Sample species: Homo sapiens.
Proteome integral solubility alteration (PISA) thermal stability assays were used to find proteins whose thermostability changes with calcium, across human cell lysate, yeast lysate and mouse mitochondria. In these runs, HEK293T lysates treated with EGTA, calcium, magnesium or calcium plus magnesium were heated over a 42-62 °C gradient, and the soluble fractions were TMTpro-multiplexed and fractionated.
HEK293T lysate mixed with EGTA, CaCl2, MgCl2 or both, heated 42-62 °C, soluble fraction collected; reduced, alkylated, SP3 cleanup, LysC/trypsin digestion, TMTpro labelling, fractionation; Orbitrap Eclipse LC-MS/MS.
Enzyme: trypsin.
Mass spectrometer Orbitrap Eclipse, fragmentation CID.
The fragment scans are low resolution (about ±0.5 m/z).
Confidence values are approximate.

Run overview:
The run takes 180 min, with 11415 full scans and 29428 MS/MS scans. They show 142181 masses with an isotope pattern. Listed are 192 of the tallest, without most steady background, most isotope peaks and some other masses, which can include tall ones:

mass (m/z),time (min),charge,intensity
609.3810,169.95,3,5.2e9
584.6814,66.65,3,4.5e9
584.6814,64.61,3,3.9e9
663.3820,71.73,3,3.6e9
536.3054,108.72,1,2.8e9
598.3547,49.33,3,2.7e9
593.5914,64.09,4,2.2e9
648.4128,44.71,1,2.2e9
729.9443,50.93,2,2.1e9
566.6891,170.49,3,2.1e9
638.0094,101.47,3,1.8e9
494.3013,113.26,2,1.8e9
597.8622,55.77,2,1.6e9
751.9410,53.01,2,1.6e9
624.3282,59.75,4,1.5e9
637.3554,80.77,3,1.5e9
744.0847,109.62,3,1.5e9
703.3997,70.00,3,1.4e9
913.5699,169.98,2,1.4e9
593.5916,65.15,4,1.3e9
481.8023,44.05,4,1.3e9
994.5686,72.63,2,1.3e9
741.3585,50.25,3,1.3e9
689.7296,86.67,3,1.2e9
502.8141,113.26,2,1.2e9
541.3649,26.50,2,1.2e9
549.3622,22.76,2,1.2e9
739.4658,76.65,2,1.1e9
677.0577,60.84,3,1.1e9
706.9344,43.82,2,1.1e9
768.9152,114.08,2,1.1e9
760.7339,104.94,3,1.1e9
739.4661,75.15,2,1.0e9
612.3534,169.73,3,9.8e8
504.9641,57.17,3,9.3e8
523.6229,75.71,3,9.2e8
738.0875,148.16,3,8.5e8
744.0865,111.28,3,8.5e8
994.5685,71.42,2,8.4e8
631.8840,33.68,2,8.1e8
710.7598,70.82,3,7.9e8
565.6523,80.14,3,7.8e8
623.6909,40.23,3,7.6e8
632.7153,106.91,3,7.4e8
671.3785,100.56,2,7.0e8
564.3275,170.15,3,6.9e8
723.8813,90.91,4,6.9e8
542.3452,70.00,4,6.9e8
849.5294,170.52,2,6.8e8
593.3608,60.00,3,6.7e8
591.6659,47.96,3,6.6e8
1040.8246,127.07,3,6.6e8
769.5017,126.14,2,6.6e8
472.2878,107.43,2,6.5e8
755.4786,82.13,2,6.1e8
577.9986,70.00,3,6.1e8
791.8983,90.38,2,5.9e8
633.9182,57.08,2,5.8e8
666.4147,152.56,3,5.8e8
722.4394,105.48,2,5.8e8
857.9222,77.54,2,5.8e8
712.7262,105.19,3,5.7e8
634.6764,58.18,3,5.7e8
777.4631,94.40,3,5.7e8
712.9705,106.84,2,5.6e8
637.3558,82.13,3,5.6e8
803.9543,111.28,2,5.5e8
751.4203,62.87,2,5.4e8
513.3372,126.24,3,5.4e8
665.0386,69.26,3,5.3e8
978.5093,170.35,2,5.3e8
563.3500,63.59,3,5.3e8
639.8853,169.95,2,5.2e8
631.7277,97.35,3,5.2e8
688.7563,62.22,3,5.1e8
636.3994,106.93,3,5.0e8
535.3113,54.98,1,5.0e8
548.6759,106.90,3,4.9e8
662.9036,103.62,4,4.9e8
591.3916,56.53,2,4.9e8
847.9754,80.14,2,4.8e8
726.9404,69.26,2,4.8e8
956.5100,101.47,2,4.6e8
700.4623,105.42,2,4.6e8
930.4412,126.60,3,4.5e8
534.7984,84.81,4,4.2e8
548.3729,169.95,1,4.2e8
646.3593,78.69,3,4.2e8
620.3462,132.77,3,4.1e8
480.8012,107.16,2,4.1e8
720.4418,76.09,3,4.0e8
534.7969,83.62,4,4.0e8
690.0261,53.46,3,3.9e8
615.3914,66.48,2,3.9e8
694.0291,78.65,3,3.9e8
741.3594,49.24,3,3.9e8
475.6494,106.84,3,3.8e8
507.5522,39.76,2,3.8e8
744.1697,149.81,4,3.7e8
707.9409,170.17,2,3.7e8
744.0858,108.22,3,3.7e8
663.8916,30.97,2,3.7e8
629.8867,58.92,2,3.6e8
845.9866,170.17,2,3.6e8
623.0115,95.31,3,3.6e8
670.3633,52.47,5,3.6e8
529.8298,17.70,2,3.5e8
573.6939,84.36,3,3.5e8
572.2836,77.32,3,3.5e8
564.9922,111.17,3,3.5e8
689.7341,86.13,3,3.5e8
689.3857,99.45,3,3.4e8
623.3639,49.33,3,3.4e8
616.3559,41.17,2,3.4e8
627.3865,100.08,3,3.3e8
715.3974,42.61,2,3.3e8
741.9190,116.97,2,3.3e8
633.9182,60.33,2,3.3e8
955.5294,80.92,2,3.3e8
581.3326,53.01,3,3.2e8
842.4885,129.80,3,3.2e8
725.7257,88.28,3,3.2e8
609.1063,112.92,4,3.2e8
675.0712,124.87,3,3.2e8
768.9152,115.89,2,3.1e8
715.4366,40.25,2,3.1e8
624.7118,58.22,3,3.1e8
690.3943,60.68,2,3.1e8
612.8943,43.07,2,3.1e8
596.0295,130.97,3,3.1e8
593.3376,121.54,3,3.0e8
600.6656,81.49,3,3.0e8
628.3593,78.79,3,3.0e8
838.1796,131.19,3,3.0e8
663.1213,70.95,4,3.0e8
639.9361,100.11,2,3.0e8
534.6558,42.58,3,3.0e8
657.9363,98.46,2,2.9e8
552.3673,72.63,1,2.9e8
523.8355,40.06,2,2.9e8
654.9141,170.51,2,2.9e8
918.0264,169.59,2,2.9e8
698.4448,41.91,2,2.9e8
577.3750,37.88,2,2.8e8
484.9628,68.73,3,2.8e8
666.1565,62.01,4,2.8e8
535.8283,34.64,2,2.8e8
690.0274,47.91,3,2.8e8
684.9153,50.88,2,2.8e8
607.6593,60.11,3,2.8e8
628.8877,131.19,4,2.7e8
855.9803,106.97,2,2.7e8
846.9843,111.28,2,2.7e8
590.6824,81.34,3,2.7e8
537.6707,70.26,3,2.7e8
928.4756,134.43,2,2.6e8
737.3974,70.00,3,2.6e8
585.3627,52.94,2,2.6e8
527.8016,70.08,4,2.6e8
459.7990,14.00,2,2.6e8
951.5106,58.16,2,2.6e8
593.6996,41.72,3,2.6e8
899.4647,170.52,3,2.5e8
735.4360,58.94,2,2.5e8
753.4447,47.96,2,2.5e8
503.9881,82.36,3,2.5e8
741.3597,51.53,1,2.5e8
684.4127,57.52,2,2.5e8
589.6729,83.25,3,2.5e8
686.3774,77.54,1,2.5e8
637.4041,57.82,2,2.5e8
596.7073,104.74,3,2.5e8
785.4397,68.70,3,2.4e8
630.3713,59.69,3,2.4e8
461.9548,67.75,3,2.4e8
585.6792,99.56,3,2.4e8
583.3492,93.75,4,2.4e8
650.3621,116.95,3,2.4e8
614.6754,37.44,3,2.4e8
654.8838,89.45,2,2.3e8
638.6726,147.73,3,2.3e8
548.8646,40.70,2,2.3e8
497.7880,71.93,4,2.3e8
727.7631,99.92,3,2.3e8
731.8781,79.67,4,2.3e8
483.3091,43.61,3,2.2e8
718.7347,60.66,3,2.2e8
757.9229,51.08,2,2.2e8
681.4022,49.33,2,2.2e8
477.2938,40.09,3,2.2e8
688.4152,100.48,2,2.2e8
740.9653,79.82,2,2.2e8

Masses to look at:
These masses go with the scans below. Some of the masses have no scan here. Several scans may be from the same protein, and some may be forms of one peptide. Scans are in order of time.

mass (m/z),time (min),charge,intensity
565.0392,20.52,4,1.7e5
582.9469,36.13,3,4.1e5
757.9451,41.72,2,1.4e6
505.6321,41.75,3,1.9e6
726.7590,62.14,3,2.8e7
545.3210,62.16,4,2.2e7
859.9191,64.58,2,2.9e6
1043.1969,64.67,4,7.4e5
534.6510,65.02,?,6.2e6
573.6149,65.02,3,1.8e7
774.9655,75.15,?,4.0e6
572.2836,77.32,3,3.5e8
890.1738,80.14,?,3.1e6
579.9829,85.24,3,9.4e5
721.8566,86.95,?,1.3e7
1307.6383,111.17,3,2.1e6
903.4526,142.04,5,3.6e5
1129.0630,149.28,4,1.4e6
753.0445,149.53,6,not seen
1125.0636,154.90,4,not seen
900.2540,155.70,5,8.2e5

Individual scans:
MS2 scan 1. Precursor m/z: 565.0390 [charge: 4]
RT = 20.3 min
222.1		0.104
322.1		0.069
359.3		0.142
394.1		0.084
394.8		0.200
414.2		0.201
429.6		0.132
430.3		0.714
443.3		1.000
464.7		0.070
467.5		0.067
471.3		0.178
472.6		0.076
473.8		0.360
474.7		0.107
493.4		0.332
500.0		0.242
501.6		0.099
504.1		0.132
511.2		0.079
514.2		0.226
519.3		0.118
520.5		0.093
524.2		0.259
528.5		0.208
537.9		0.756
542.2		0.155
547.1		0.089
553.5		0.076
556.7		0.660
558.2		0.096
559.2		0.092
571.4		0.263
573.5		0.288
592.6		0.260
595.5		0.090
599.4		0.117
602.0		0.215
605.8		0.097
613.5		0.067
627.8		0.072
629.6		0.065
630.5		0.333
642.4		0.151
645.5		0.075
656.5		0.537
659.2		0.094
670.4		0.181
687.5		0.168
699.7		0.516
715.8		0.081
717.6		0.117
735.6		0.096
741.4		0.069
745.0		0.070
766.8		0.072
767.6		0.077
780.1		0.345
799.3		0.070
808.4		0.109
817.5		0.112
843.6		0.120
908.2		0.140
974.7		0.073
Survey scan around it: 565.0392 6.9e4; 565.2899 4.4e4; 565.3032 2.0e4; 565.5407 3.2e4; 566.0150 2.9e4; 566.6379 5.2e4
Ranking:
* (tmtpro)-GAAAAAAASGAAGGGGGGAGAGAPGGGR, high
Protein: Integrator complex subunit 3 (INTS3, Q68E01)
Fragment annotation:
b(8)++ 430.3
y(5) 443.3
y(14)++ 500.0
y(15)++ 528.5
b(11)++ 537.9
y(16)++ 556.7
y(7) 571.4
y(17)++ 592.6
y(18)++ 627.8
b(14)++ 630.5
y(8) 642.4
y(19)++ 656.5
b(15)++ 659.2
b(16)++ 687.5
y(20)++ or y(9) 699.7
b(6) 717.6
y(21)++ or b(18)-H2O++ 735.6
b(19)++ 780.1
b(20)++ 808.4
b(23)++ 908.2

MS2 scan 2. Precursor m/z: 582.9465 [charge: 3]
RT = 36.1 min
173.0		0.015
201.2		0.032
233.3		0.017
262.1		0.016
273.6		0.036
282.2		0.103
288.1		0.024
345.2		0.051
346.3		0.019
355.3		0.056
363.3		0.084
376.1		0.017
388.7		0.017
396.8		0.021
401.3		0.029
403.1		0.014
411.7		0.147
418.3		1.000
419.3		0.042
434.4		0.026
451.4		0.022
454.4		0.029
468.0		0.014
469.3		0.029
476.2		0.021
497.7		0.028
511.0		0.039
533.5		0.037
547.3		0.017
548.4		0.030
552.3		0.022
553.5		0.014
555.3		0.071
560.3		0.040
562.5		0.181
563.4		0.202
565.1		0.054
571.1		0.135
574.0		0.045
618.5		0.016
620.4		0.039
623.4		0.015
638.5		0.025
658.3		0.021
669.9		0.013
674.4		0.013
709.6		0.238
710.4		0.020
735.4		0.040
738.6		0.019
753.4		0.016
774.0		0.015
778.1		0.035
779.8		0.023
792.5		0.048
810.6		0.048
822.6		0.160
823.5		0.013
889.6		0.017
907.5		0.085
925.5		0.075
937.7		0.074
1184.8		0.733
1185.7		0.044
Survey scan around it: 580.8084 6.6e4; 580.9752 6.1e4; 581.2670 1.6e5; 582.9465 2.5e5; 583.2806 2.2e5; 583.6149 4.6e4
Ranking:
* (tmtpro)-EQFLDGDGW(diox)TSR, fairly high
Protein: Calreticulin (CALR, P27797)
Fragment annotation:
y(3) 363.3
y(7)-H2O++ 396.8
b(4)++ 411.7
b(1) 434.4
y(8)-H2O++ 454.4
y(9)-H2O++ 511.0
b(2) 562.5
y(4)-H2O 563.4
y(5)-H2O 620.4
y(5) 638.5
b(3) 709.6
b(3) 13C 710.4
y(6)-H2O 735.4
b(11)-H2O++ 778.1
y(7)-H2O 792.5
y(7) 810.6
b(4) 822.6
b(4) 13C 823.5
y(8)-H2O 907.5
y(8) 925.5
b(5) 937.7

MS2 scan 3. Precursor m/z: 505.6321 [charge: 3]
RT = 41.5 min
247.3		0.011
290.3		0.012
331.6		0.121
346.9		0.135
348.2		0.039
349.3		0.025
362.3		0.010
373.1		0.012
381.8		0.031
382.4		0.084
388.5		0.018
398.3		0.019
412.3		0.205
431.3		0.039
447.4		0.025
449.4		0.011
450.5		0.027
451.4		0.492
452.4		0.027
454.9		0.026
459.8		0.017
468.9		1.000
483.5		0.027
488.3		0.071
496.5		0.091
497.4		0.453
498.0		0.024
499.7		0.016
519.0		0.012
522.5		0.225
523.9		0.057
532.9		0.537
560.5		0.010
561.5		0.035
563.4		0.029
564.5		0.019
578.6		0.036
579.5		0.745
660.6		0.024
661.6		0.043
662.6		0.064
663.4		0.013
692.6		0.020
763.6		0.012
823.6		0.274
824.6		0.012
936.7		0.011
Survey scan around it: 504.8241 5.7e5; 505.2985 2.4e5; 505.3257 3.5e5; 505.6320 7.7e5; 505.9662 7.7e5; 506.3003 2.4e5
Ranking:
* (tmtpro)-GSPGGYLGAK(tmtpro), high
Protein: Glycylpeptide N-tetradecanoyltransferase 2 (NMT2, O60551)
Fragment annotation:
y(4)++ 346.9
b(6)++ 412.3
b(2)-H2O 431.3
y(1) 451.4
y(1) 13C 452.4
b(7)++ 468.9
b(8)++ 497.4
y(2) 522.5
b(9)++ 532.9
y(3)-H2O 561.5
y(3) 579.5
b(5) 660.6
b(6) 823.6
b(6) 13C 824.6

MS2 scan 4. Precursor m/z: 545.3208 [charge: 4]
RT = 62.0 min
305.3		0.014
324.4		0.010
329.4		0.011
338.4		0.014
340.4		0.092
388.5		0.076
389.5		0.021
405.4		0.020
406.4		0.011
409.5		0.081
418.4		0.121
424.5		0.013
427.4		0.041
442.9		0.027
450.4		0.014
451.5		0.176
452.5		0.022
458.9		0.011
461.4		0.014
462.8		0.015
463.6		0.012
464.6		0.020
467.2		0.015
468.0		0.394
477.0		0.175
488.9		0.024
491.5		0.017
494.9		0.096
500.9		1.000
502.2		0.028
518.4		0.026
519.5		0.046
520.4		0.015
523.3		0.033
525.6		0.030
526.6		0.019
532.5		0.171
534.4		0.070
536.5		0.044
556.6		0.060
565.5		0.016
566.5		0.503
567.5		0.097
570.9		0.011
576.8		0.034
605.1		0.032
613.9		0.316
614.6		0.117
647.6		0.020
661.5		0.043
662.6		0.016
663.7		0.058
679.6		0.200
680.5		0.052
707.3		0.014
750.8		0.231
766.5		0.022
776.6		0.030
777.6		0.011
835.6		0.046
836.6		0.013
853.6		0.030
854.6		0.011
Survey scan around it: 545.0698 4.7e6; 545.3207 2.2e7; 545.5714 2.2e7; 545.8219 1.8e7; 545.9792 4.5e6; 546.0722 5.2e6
Ranking:
* (tmtpro)-TIC(cam)SSVDK(tmtpro)LDK(tmtpro), high
Protein: Histidine--tRNA ligase, cytoplasmic (HARS1, P12081)
Fragment annotation:
y(3)++ or b(3)++ 340.4
b(5)-H2O++ 418.4
b(5)++ 427.4
y(1) 451.5
y(1) 13C 452.5
b(6)-H2O++ 468.0
b(6)++ 477.0
y(8)+++ 500.9
b(2) 519.5
b(2) 13C 520.4
b(7)++ 534.4
y(4)++ 556.6
y(2) 566.5
y(2) 13C 567.5
y(5)++ 613.9
y(6)++ 663.7
y(3) 679.6
y(3) 13C 680.5
y(8)++ or b(8)++ 750.8
b(4) 766.5
b(5)-H2O 835.6
b(5)-H2O 13C 836.6
b(5) 853.6
b(5) 13C 854.6

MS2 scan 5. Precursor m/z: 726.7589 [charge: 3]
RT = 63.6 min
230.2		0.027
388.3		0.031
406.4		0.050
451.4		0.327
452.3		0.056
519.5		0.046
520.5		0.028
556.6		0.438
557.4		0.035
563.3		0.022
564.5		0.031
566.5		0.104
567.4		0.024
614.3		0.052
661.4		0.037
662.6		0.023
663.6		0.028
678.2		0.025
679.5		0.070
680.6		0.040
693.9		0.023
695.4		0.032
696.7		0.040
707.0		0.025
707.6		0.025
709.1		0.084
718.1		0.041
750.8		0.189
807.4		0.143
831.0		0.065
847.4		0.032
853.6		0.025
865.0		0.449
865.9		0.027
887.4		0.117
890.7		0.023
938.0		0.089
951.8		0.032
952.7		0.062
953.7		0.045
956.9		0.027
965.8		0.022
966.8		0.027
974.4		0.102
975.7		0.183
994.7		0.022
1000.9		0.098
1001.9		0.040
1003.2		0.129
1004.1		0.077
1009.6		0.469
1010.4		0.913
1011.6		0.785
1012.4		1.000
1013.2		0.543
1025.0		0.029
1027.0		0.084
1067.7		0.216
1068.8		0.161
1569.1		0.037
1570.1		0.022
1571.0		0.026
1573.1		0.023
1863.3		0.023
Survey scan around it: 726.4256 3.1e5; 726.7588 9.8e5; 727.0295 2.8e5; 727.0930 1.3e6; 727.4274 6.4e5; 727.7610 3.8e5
Same neutral mass as scan 4, at another charge, but 2 min later. Recurring here: scan 4's b(2), b(5), y(1), y(2), y(4)++ and y(6)++.
Ranking:
* (tmtpro)-TIC(cam)SSVDK(tmtpro)LDK(tmtpro), high
Protein: Histidine--tRNA ligase, cytoplasmic (HARS1, P12081)
Fragment annotation:
b(1) 406.4
y(1) 451.4
y(1) 13C 452.3
b(2) 519.5
y(4)++ 556.6
y(2) 566.5
y(2) 13C 567.4
y(6)++ 663.6
y(7)++ 707.0
y(8)++ or b(8)++ 750.8
b(9)++ 807.4
b(5) 853.6
y(10)++ 887.4
b(6) 952.7
b(6) 13C 953.7
b(7) 1067.7
b(7) 13C 1068.8

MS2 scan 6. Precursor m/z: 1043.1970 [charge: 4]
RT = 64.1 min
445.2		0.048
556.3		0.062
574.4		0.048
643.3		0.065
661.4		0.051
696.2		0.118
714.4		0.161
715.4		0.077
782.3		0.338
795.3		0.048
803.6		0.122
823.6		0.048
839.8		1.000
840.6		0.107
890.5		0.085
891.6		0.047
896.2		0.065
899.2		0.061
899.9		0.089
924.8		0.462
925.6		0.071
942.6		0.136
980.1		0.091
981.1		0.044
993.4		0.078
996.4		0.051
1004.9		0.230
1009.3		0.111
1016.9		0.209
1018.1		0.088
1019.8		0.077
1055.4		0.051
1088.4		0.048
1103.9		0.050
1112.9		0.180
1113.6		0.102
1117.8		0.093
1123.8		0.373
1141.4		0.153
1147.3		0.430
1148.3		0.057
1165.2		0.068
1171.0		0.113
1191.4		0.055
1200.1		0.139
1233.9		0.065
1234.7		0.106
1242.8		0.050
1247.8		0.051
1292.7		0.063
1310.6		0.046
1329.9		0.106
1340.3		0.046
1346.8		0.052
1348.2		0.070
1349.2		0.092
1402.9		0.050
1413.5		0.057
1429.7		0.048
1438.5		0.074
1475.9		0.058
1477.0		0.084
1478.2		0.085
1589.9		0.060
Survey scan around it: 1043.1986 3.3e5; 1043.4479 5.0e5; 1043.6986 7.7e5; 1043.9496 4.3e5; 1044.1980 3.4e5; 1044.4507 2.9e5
Ranking:
* (ac)-AEDSESAASQQSLELDDQDTC(cam)GIDGDNEEETEHAK(tmtpro), high
Protein: Glycylpeptide N-tetradecanoyltransferase 2 (NMT2, O60551)
Fragment annotation:
y(11)++ 782.3
y(12)++ 839.8
y(14)++ 924.8
y(17)++ 1112.9
y(7) 1147.3
y(7) 13C 1148.3
y(19)++ 1233.9
b(27)-H2O++ 1438.5

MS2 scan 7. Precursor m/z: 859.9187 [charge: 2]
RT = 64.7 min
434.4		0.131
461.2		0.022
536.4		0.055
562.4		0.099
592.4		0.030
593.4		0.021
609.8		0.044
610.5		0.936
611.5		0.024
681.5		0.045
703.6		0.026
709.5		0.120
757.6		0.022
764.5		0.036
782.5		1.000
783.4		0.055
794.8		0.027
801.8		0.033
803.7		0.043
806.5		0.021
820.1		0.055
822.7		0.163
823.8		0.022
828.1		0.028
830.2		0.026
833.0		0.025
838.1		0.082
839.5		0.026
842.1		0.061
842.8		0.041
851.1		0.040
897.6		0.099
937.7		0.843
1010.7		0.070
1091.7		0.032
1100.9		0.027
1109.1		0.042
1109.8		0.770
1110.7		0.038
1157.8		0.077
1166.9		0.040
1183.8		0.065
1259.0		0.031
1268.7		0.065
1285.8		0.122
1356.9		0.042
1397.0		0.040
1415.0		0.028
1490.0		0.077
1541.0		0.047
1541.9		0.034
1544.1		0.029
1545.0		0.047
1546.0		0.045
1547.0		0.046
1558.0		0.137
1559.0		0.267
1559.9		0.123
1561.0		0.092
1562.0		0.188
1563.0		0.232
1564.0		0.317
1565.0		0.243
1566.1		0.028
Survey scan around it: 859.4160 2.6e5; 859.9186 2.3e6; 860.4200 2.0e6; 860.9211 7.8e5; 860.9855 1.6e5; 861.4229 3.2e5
Against scan 2, the neutral mass is about 27.99 Da lighter. Recurring here: scan 2's b(1), b(2), b(3), b(4) and b(5). Shifted by that mass: that scan's y(5) to 610.5, y(7) to 782.5, y(8) to 897.6.
Ranking:
* (tmtpro)-EQFLDGDGW(kyn)TSR, fairly high
Protein: Calreticulin (CALR, P27797)
Fragment annotation:
b(1) 434.4
y(4)-NH3 536.4
b(2) 562.4
y(5)-H2O 592.4
y(5) 610.5
y(5) 13C 611.5
a(3) 681.5
b(3) 709.5
y(7)-H2O 764.5
y(7) 782.5
y(7) 13C 783.4
a(4) 794.8
b(4) 822.7
b(4) 13C 823.8
parent-H2O++ 851.1
y(8) 897.6
b(5) 937.7
y(9) 1010.7
b(7)-H2O 1091.7
b(7) 1109.8
b(7) 13C 1110.7
y(10) 1157.8
b(8) 1166.9
y(11)-NH3 1268.7
y(11) 1285.8
b(9) 1356.9
b(11) 1545.0
b(11) 13C 1546.0

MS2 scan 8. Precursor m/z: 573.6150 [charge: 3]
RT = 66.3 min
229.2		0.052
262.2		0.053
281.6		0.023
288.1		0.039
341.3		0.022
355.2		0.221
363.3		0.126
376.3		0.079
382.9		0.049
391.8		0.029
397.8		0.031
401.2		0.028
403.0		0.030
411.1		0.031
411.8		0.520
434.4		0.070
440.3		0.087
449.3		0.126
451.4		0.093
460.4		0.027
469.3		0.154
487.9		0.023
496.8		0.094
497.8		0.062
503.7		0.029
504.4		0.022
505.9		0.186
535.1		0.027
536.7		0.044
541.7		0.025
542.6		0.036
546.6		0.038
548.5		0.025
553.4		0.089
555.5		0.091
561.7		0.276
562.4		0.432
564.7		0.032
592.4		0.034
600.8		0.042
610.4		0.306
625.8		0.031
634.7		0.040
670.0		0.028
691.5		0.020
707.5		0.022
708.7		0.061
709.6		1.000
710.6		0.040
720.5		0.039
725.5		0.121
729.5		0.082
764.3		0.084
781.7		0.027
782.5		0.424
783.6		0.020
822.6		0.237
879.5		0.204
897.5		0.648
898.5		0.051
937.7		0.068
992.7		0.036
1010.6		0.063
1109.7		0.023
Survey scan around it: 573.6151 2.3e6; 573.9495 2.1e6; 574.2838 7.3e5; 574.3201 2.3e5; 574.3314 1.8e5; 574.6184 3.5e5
The same neutral mass as scan 7, at another charge, but 2 min later. The peaks in common include that scan's b(3), b(4), b(5), b(7), y(5), y(7), y(8) and y(9).
Ranking:
* (tmtpro)-EQFLDGDGW(kyn)TSR, fairly high
Protein: Calreticulin (CALR, P27797)
Fragment annotation:
y(2) 262.2
y(3) or y(6)++ 363.3
y(7)++ 391.8
b(4)++ 411.8
b(1) 434.4
y(8)-H2O++ 440.3
y(8)++ 449.3
b(5)++ 469.3
y(9)-H2O++ 496.8
y(9)++ 505.9
y(4) 553.4
b(7)++ 555.5
b(2) 562.4
y(5) 610.4
b(9)-H2O++ 670.0
b(3)-H2O 691.5
b(3) 709.6
b(3) 13C 710.6
b(10)-H2O++ 720.5
y(6) 725.5
b(10)++ 729.5
y(7) 782.5
y(7) 13C 783.6
b(4) 822.6
y(8)-H2O 879.5
y(8) 897.5
y(8) 13C 898.5
b(5) 937.7
y(9) 1010.6
b(7) 1109.7

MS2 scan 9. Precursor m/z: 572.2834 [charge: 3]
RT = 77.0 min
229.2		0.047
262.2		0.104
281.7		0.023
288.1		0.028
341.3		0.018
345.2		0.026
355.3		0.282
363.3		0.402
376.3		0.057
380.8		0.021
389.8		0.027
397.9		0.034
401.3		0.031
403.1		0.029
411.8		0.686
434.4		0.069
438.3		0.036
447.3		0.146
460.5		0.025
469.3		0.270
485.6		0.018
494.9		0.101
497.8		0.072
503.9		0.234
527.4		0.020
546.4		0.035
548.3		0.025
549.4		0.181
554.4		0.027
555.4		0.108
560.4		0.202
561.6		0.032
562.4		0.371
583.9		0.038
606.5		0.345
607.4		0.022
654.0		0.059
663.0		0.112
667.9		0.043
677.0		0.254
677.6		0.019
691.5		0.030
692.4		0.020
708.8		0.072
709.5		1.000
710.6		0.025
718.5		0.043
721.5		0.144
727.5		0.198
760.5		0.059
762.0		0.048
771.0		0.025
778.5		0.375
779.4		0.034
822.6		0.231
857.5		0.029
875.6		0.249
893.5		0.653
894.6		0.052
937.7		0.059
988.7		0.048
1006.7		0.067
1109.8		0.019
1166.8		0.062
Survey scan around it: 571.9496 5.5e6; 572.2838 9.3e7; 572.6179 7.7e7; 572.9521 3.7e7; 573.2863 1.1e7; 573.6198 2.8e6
Against scan 7, this peptide measures about 3.99 Da lighter. Shared peaks include that scan's b(1), b(2), b(3), b(4), b(5), b(7) and b(8). Moved by the same mass: scan 7's y(5) to 606.5, y(7) to 778.5, y(8) to 893.5, y(9) to 1006.7.
Ranking:
* (tmtpro)-EQFLDGDGWTSR, high
Protein: Calreticulin (CALR, P27797)
Fragment annotation:
y(2) 262.2
y(3)-H2O 345.2
b(3)++ 355.3
y(3) 363.3
y(7)-H2O++ 380.8
y(7)++ 389.8
b(4)++ 411.8
b(1) 434.4
y(8)++ 447.3
b(5)++ 469.3
y(9)-H2O++ 494.9
b(6)++ 497.8
y(9)++ 503.9
b(7)-H2O++ 546.4
y(4) 549.4
b(7)++ 555.4
b(2) 562.4
b(8)++ 583.9
y(5) 606.5
y(5) 13C 607.4
b(9)-H2O++ 667.9
b(9)++ 677.0
b(3)-H2O 691.5
b(3) 709.5
b(3) 13C 710.6
b(10)-H2O++ 718.5
y(6) 721.5
b(10)++ 727.5
y(7)-H2O 760.5
b(11)-H2O++ 762.0
b(11)++ 771.0
y(7) 778.5
y(7) 13C 779.4
b(4) 822.6
y(8)-H2O 875.6
y(8) 893.5
y(8) 13C 894.6
b(5) 937.7
y(9) 1006.7
b(7) 1109.8
b(8) 1166.8

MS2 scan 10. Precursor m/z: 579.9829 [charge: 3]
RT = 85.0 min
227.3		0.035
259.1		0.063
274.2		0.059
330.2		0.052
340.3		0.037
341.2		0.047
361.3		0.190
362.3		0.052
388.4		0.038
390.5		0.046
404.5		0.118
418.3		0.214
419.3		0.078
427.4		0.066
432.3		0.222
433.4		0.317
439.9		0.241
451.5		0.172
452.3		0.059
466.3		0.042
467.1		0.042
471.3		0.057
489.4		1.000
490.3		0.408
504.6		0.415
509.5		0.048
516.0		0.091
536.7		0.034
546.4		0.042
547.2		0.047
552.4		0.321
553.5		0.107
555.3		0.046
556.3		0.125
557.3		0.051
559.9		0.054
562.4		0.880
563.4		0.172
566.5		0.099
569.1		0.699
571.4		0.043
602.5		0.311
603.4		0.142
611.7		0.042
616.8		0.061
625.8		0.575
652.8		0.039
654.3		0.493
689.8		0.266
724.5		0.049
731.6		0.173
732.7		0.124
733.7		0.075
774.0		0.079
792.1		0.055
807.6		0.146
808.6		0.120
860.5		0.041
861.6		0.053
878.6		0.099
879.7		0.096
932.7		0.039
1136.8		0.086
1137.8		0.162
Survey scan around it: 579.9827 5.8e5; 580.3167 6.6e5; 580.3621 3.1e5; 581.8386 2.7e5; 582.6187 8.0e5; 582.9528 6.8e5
Ranking:
* (tmtpro)-LYPEAEEIGASVR, high
Protein: RUN and FYVE domain-containing protein 2 (RUFY2, Q8WXA3)
Fragment annotation:
y(2) 274.2
y(3) 361.3
y(3) 13C 362.3
a(1) 390.5
b(4)++ 404.5
b(1) 418.3
b(1) 13C 419.3
y(4) 432.3
b(5)++ 439.9
y(9)++ 466.3
y(5)-H2O 471.3
y(5) 489.4
y(5) 13C 490.3
b(6)++ 504.6
b(7)-H2O++ 559.9
b(7)++ 569.1
y(6) 602.5
y(6) 13C 603.4
b(8)++ 625.8
b(9)++ 654.3
b(10)++ 689.8
y(7) 731.6
b(4) 807.6
y(8) 860.5
b(5) 878.6
b(7) 1136.8

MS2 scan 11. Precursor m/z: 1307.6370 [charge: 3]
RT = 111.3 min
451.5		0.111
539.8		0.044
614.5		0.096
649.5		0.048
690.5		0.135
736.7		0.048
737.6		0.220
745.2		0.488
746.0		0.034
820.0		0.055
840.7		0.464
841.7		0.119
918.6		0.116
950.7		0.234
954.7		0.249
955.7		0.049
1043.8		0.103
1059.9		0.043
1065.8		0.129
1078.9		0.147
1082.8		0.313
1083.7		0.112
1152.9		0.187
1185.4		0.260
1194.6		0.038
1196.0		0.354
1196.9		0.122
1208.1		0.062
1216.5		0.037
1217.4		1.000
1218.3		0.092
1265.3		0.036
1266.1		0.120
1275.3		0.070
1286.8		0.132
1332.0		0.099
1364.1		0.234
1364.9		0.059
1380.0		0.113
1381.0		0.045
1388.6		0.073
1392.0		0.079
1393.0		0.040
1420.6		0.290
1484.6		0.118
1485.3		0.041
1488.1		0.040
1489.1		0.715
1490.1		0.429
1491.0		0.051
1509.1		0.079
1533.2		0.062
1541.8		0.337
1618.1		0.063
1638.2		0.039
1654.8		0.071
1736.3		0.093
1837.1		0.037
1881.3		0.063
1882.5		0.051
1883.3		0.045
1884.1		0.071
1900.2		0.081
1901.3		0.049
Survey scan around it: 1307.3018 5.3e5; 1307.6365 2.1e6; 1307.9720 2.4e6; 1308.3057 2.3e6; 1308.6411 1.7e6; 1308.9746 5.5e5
Ranking:
* (tmtpro)-K(tmtpro)PEDWDEEM(ox)DGEW(diox)EPPVIQNPEYK(tmtpro), fairly high
Protein: Calreticulin (CALR, P27797)
Fragment annotation:
y(1) 451.5
y(2) 614.5
b(6)++ 690.5
b(1) 737.6
y(10)++ 745.2
y(4) 840.7
y(4) 13C 841.7
y(12)++ 918.6
b(10)++ 950.7
y(5) 954.7
y(5) 13C 955.7
b(12)++ 1043.8
y(6)-NH3 1065.8
b(4) 1078.9
y(6) 1082.8
y(6) 13C 1083.7
b(13)++ 1152.9
y(7) 1196.0
y(7) 13C 1196.9
b(14)++ 1217.4
b(17)++ 1364.1
b(6) 1380.0
b(6) 13C 1381.0
y(9) 1392.0
y(9) 13C 1393.0
b(18)++ 1420.6
b(19)++ 1484.6
y(10) 1489.1
y(10) 13C 1490.1
b(7) 1509.1
y(11) 1618.1
b(8) 1638.2
b(10) 1900.2
b(10) 13C 1901.3

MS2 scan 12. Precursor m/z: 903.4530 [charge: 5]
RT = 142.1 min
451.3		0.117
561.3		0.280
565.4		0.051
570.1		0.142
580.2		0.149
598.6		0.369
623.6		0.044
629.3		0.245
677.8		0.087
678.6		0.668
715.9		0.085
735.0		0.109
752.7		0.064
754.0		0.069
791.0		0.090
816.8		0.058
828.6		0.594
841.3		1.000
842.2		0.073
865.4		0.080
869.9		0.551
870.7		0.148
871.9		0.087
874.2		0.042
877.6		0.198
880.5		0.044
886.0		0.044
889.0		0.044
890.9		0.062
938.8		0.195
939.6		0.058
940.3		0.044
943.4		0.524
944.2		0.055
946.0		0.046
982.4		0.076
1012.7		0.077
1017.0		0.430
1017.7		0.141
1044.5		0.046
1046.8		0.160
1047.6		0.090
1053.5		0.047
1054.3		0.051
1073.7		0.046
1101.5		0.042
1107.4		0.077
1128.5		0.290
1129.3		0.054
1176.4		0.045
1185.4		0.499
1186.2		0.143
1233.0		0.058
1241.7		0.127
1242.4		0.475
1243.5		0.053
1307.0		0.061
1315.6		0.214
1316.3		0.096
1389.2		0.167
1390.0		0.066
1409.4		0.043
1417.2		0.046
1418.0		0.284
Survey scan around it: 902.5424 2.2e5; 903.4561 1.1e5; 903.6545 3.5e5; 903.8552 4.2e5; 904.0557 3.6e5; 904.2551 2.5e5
Ranking:
* (tmtpro)-LFPNSLDQTDMHGDSEYNIM(ox)FGPDIC(cam)GPGTK(tmtpro)K(tmtpro), fairly high
* (tmtpro)-LFPNSLDQTDM(ox)HGDSEYNIMFGPDIC(cam)GPGTK(tmtpro)K(tmtpro), very low
Too few site-determining ions to place the modification firmly.
Protein: Calreticulin (CALR, P27797)
Fragment annotation under the best match:
y(1) 451.3
b(2) 565.4
y(5)++ 570.1
y(6)++ 598.6
y(7)++ 678.6
y(8)++ 735.0
y(10)++ 841.3
y(11)++ 869.9
b(14)++ 938.8
y(12)++ 943.4
y(13)++ 1017.0
b(16)++ 1046.8
b(18)++ 1185.4
b(19)++ 1241.7
b(22)++ 1417.2

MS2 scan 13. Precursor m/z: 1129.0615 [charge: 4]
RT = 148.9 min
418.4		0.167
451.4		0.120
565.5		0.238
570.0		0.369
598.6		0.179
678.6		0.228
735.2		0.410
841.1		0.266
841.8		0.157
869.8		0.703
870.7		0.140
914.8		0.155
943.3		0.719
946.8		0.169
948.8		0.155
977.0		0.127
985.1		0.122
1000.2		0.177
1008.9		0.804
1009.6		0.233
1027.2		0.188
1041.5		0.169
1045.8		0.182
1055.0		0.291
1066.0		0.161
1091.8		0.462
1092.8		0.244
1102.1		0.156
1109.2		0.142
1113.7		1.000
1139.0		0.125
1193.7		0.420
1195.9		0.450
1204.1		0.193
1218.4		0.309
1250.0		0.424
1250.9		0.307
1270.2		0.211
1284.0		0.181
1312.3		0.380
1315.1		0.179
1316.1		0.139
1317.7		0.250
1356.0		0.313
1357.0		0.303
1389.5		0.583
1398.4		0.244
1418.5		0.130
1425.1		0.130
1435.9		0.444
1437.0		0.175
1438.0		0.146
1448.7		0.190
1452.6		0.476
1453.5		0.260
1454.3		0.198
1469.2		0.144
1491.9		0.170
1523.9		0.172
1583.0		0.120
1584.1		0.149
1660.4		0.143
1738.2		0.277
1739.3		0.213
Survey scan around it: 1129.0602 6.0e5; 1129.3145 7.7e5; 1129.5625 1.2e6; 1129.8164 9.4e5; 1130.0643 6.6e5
Same neutral mass as scan 12, at another charge, but 7 min later. A modification may sit on another residue here, which would move the fragments between the two sites. Recurring here: scan 12's y(1), y(5)++, y(6)++, y(7)++, y(8)++, y(10)++, y(11)++ and y(12)++.
Ranking:
* (tmtpro)-LFPNSLDQTDM(ox)HGDSEYNIMFGPDIC(cam)GPGTK(tmtpro)K(tmtpro), fairly high
Protein: Calreticulin (CALR, P27797)
Fragment annotation:
b(1) 418.4
y(1) 451.4
b(2) 565.5
y(5)++ 570.0
y(6)++ 598.6
y(7)++ 678.6
y(8)++ 735.2
y(10)++ 841.1
y(11)++ 869.8
y(12)++ 943.3
b(14)++ 946.8
y(13)++ 1008.9
y(22)+++ 1027.2
b(16)-H2O++ 1045.8
b(7) 1091.8
b(7) 13C 1092.8
y(5) 1139.0
y(6) 1195.9
y(16)++ 1204.1
b(19)++ 1250.0
y(7) 1356.0
y(7) 13C 1357.0
b(10) 1435.9
b(10) 13C 1437.0
y(8) 1469.2
b(11) 1583.0
y(9) 1584.1
y(11) 1738.2
y(11) 13C 1739.3

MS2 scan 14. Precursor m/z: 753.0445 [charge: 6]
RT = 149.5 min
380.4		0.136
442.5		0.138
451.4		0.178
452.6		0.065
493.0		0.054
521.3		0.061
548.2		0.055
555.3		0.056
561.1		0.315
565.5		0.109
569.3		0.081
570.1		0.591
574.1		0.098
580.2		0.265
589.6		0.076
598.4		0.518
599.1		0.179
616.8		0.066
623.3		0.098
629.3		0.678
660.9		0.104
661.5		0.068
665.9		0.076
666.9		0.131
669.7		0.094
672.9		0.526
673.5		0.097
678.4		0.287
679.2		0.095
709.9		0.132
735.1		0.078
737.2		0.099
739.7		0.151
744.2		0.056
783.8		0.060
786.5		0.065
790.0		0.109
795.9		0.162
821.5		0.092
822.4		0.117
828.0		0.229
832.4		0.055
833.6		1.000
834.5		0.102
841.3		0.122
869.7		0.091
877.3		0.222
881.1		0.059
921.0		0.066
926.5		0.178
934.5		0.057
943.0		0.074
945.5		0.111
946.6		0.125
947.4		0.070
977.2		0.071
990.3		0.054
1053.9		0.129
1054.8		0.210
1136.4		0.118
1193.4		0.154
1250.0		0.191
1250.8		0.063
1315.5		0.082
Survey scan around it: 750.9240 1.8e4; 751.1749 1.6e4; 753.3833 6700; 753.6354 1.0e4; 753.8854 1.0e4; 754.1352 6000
Same neutral mass as scan 12, at another charge, but 7 min later. A modification may sit on another residue here, which would move the fragments between the two sites. Shared peaks include scan 12's b(2), y(1), y(5)++, y(6)++, y(8)++, y(10)++, y(11)++ and y(12)++.
Ranking:
* (tmtpro)-LFPNSLDQTDM(ox)HGDSEYNIMFGPDIC(cam)GPGTK(tmtpro)K(tmtpro), fairly high
* (tmtpro)-LFPNSLDQTDMHGDSEYNIM(ox)FGPDIC(cam)GPGTK(tmtpro)K(tmtpro), very low
Too few site-determining ions to place the modification firmly.
Protein: Calreticulin (CALR, P27797)
Fragment annotation under the best match:
y(2)++ 442.5
y(1) 451.4
y(1) 13C 452.6
y(3)++ 493.0
y(4)++ 521.3
b(2) 565.5
y(5)++ 570.1
y(6)++ 598.4
y(8)++ 735.1
y(10)++ 841.3
y(11)++ 869.7
y(12)++ 943.0
b(14)++ 946.6
b(16)++ 1054.8
b(17)++ 1136.4
b(18)++ 1193.4
b(19)++ 1250.0
b(20)++ 1315.5

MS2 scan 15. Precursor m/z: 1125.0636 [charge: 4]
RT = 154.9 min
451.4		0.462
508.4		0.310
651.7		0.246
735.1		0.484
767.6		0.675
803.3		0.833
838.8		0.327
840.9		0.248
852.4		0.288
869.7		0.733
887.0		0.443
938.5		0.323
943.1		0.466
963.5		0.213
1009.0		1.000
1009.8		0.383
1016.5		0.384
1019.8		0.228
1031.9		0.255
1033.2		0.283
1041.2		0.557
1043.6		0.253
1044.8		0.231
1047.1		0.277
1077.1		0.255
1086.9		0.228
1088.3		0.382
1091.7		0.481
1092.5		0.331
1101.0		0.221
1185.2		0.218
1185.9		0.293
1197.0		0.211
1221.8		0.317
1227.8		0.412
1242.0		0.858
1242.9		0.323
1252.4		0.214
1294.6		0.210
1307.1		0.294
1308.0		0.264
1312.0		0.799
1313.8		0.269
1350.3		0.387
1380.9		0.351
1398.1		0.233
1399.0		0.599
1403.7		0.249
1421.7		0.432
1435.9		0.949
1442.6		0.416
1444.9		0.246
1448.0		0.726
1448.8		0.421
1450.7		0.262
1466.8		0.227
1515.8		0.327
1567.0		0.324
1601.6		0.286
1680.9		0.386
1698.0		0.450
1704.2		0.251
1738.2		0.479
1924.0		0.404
Against scan 13, the neutral mass is about 15.99 Da lighter. Shared peaks include that scan's b(7), b(10), y(1), y(8)++, y(11), y(11)++ and y(12)++. Moved by the same mass, divided by the ion's charge: scan 13's b(11) to 1567.0, b(14)++ to 938.5, b(19)++ to 1242.0.
Ranking:
* (tmtpro)-LFPNSLDQTDMHGDSEYNIMFGPDIC(cam)GPGTK(tmtpro)K(tmtpro), fairly high
Protein: Calreticulin (CALR, P27797)
Fragment annotation:
y(1) 451.4
y(8)++ 735.1
b(12)++ 852.4
y(11)++ 869.7
b(14)++ 938.5
y(12)++ 943.1
b(7) 1091.7
b(18)++ 1185.2
b(19)++ 1242.0
b(20)++ 1307.1
y(18)++ or y(30)+++ 1312.0
b(21)++ 1380.9
y(20)++ 1398.1
b(10) 1435.9
b(11) 1567.0
y(25)++ 1704.2
y(11) 1738.2

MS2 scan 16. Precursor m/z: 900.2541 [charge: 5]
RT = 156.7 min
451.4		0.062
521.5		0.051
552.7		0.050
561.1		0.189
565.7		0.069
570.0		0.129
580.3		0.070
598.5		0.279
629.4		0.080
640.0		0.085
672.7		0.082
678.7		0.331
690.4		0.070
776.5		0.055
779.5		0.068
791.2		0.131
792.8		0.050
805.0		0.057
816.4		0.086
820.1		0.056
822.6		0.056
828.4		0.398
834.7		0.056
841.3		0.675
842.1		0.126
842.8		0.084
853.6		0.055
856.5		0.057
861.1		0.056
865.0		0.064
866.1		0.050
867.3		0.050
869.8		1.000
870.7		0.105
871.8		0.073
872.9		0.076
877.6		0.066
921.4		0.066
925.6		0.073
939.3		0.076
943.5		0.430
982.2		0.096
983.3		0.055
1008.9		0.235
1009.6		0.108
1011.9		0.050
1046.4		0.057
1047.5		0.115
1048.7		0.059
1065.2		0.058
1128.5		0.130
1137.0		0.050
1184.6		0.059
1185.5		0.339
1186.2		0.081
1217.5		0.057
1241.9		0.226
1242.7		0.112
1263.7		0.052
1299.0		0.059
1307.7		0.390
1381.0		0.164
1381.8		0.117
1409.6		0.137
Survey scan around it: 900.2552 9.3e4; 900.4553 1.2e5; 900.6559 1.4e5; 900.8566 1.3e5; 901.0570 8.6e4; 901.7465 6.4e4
The same neutral mass as scan 15, in a different charge state, but 2 min later. Recurring here: that scan's b(18)++, b(19)++, b(21)++, y(1), y(11)++ and y(12)++.
Ranking:
* (tmtpro)-LFPNSLDQTDMHGDSEYNIMFGPDIC(cam)GPGTK(tmtpro)K(tmtpro), high
Protein: Calreticulin (CALR, P27797)
Fragment annotation:
y(1) 451.4
y(4)++ 521.5
y(5)++ 570.0
y(6)++ 598.5
y(7)++ 678.7
b(4) 776.5
y(10)++ 841.3
y(11)++ 869.8
y(12)++ 943.5
b(15)++ 982.2
y(13)++ 1008.9
y(14)++ 1065.2
b(17)++ 1128.5
b(18)++ 1185.5
b(19)++ 1241.9
b(21)++ 1381.0
b(22)++ 1409.6

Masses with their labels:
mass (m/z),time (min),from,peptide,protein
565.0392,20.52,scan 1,(tmtpro)-GAAAAAAASGAAGGGGGGAGAGAPGGGR,INTS3
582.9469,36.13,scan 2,(tmtpro)-EQFLDGDGW(diox)TSR,CALR
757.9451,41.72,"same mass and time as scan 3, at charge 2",(tmtpro)-GSPGGYLGAK(tmtpro),NMT2
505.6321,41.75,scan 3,(tmtpro)-GSPGGYLGAK(tmtpro),NMT2
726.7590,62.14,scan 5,(tmtpro)-TIC(cam)SSVDK(tmtpro)LDK(tmtpro),HARS1
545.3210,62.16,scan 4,(tmtpro)-TIC(cam)SSVDK(tmtpro)LDK(tmtpro),HARS1
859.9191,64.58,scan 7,(tmtpro)-EQFLDGDGW(kyn)TSR,CALR
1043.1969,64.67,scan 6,(ac)-AEDSESAASQQSLELDDQDTC(cam)GIDGDNEEETEHAK(tmtpro),NMT2
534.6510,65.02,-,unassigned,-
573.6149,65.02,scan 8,(tmtpro)-EQFLDGDGW(kyn)TSR,CALR
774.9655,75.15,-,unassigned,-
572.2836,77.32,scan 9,(tmtpro)-EQFLDGDGWTSR,CALR
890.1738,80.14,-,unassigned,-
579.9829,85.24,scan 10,(tmtpro)-LYPEAEEIGASVR,RUFY2
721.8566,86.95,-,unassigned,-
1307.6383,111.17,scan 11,(tmtpro)-K(tmtpro)PEDWDEEM(ox)DGEW(diox)EPPVIQNPEYK(tmtpro),CALR
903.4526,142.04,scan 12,(tmtpro)-LFPNSLDQTDMHGDSEYNIM(ox)FGPDIC(cam)GPGTK(tmtpro)K(tmtpro) (site uncertain),CALR
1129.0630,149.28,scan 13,(tmtpro)-LFPNSLDQTDM(ox)HGDSEYNIMFGPDIC(cam)GPGTK(tmtpro)K(tmtpro),CALR
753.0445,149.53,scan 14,(tmtpro)-LFPNSLDQTDM(ox)HGDSEYNIMFGPDIC(cam)GPGTK(tmtpro)K(tmtpro) (site uncertain),CALR
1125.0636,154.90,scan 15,(tmtpro)-LFPNSLDQTDMHGDSEYNIMFGPDIC(cam)GPGTK(tmtpro)K(tmtpro),CALR
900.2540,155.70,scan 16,(tmtpro)-LFPNSLDQTDMHGDSEYNIMFGPDIC(cam)GPGTK(tmtpro)K(tmtpro),CALR

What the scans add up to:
- Scans 2, 7, 8, 9, 11, 12, 13, 14, 15 and 16: 3 peptides of Calreticulin (CALR, P27797). These scans cover residues 25-36, 112-143 and 249-272 of its 417 residues.
- Scans 3 and 6: 2 peptides of Glycylpeptide N-tetradecanoyltransferase 2 (NMT2, O60551). These scans cover residues 2-46 of its 498 residues.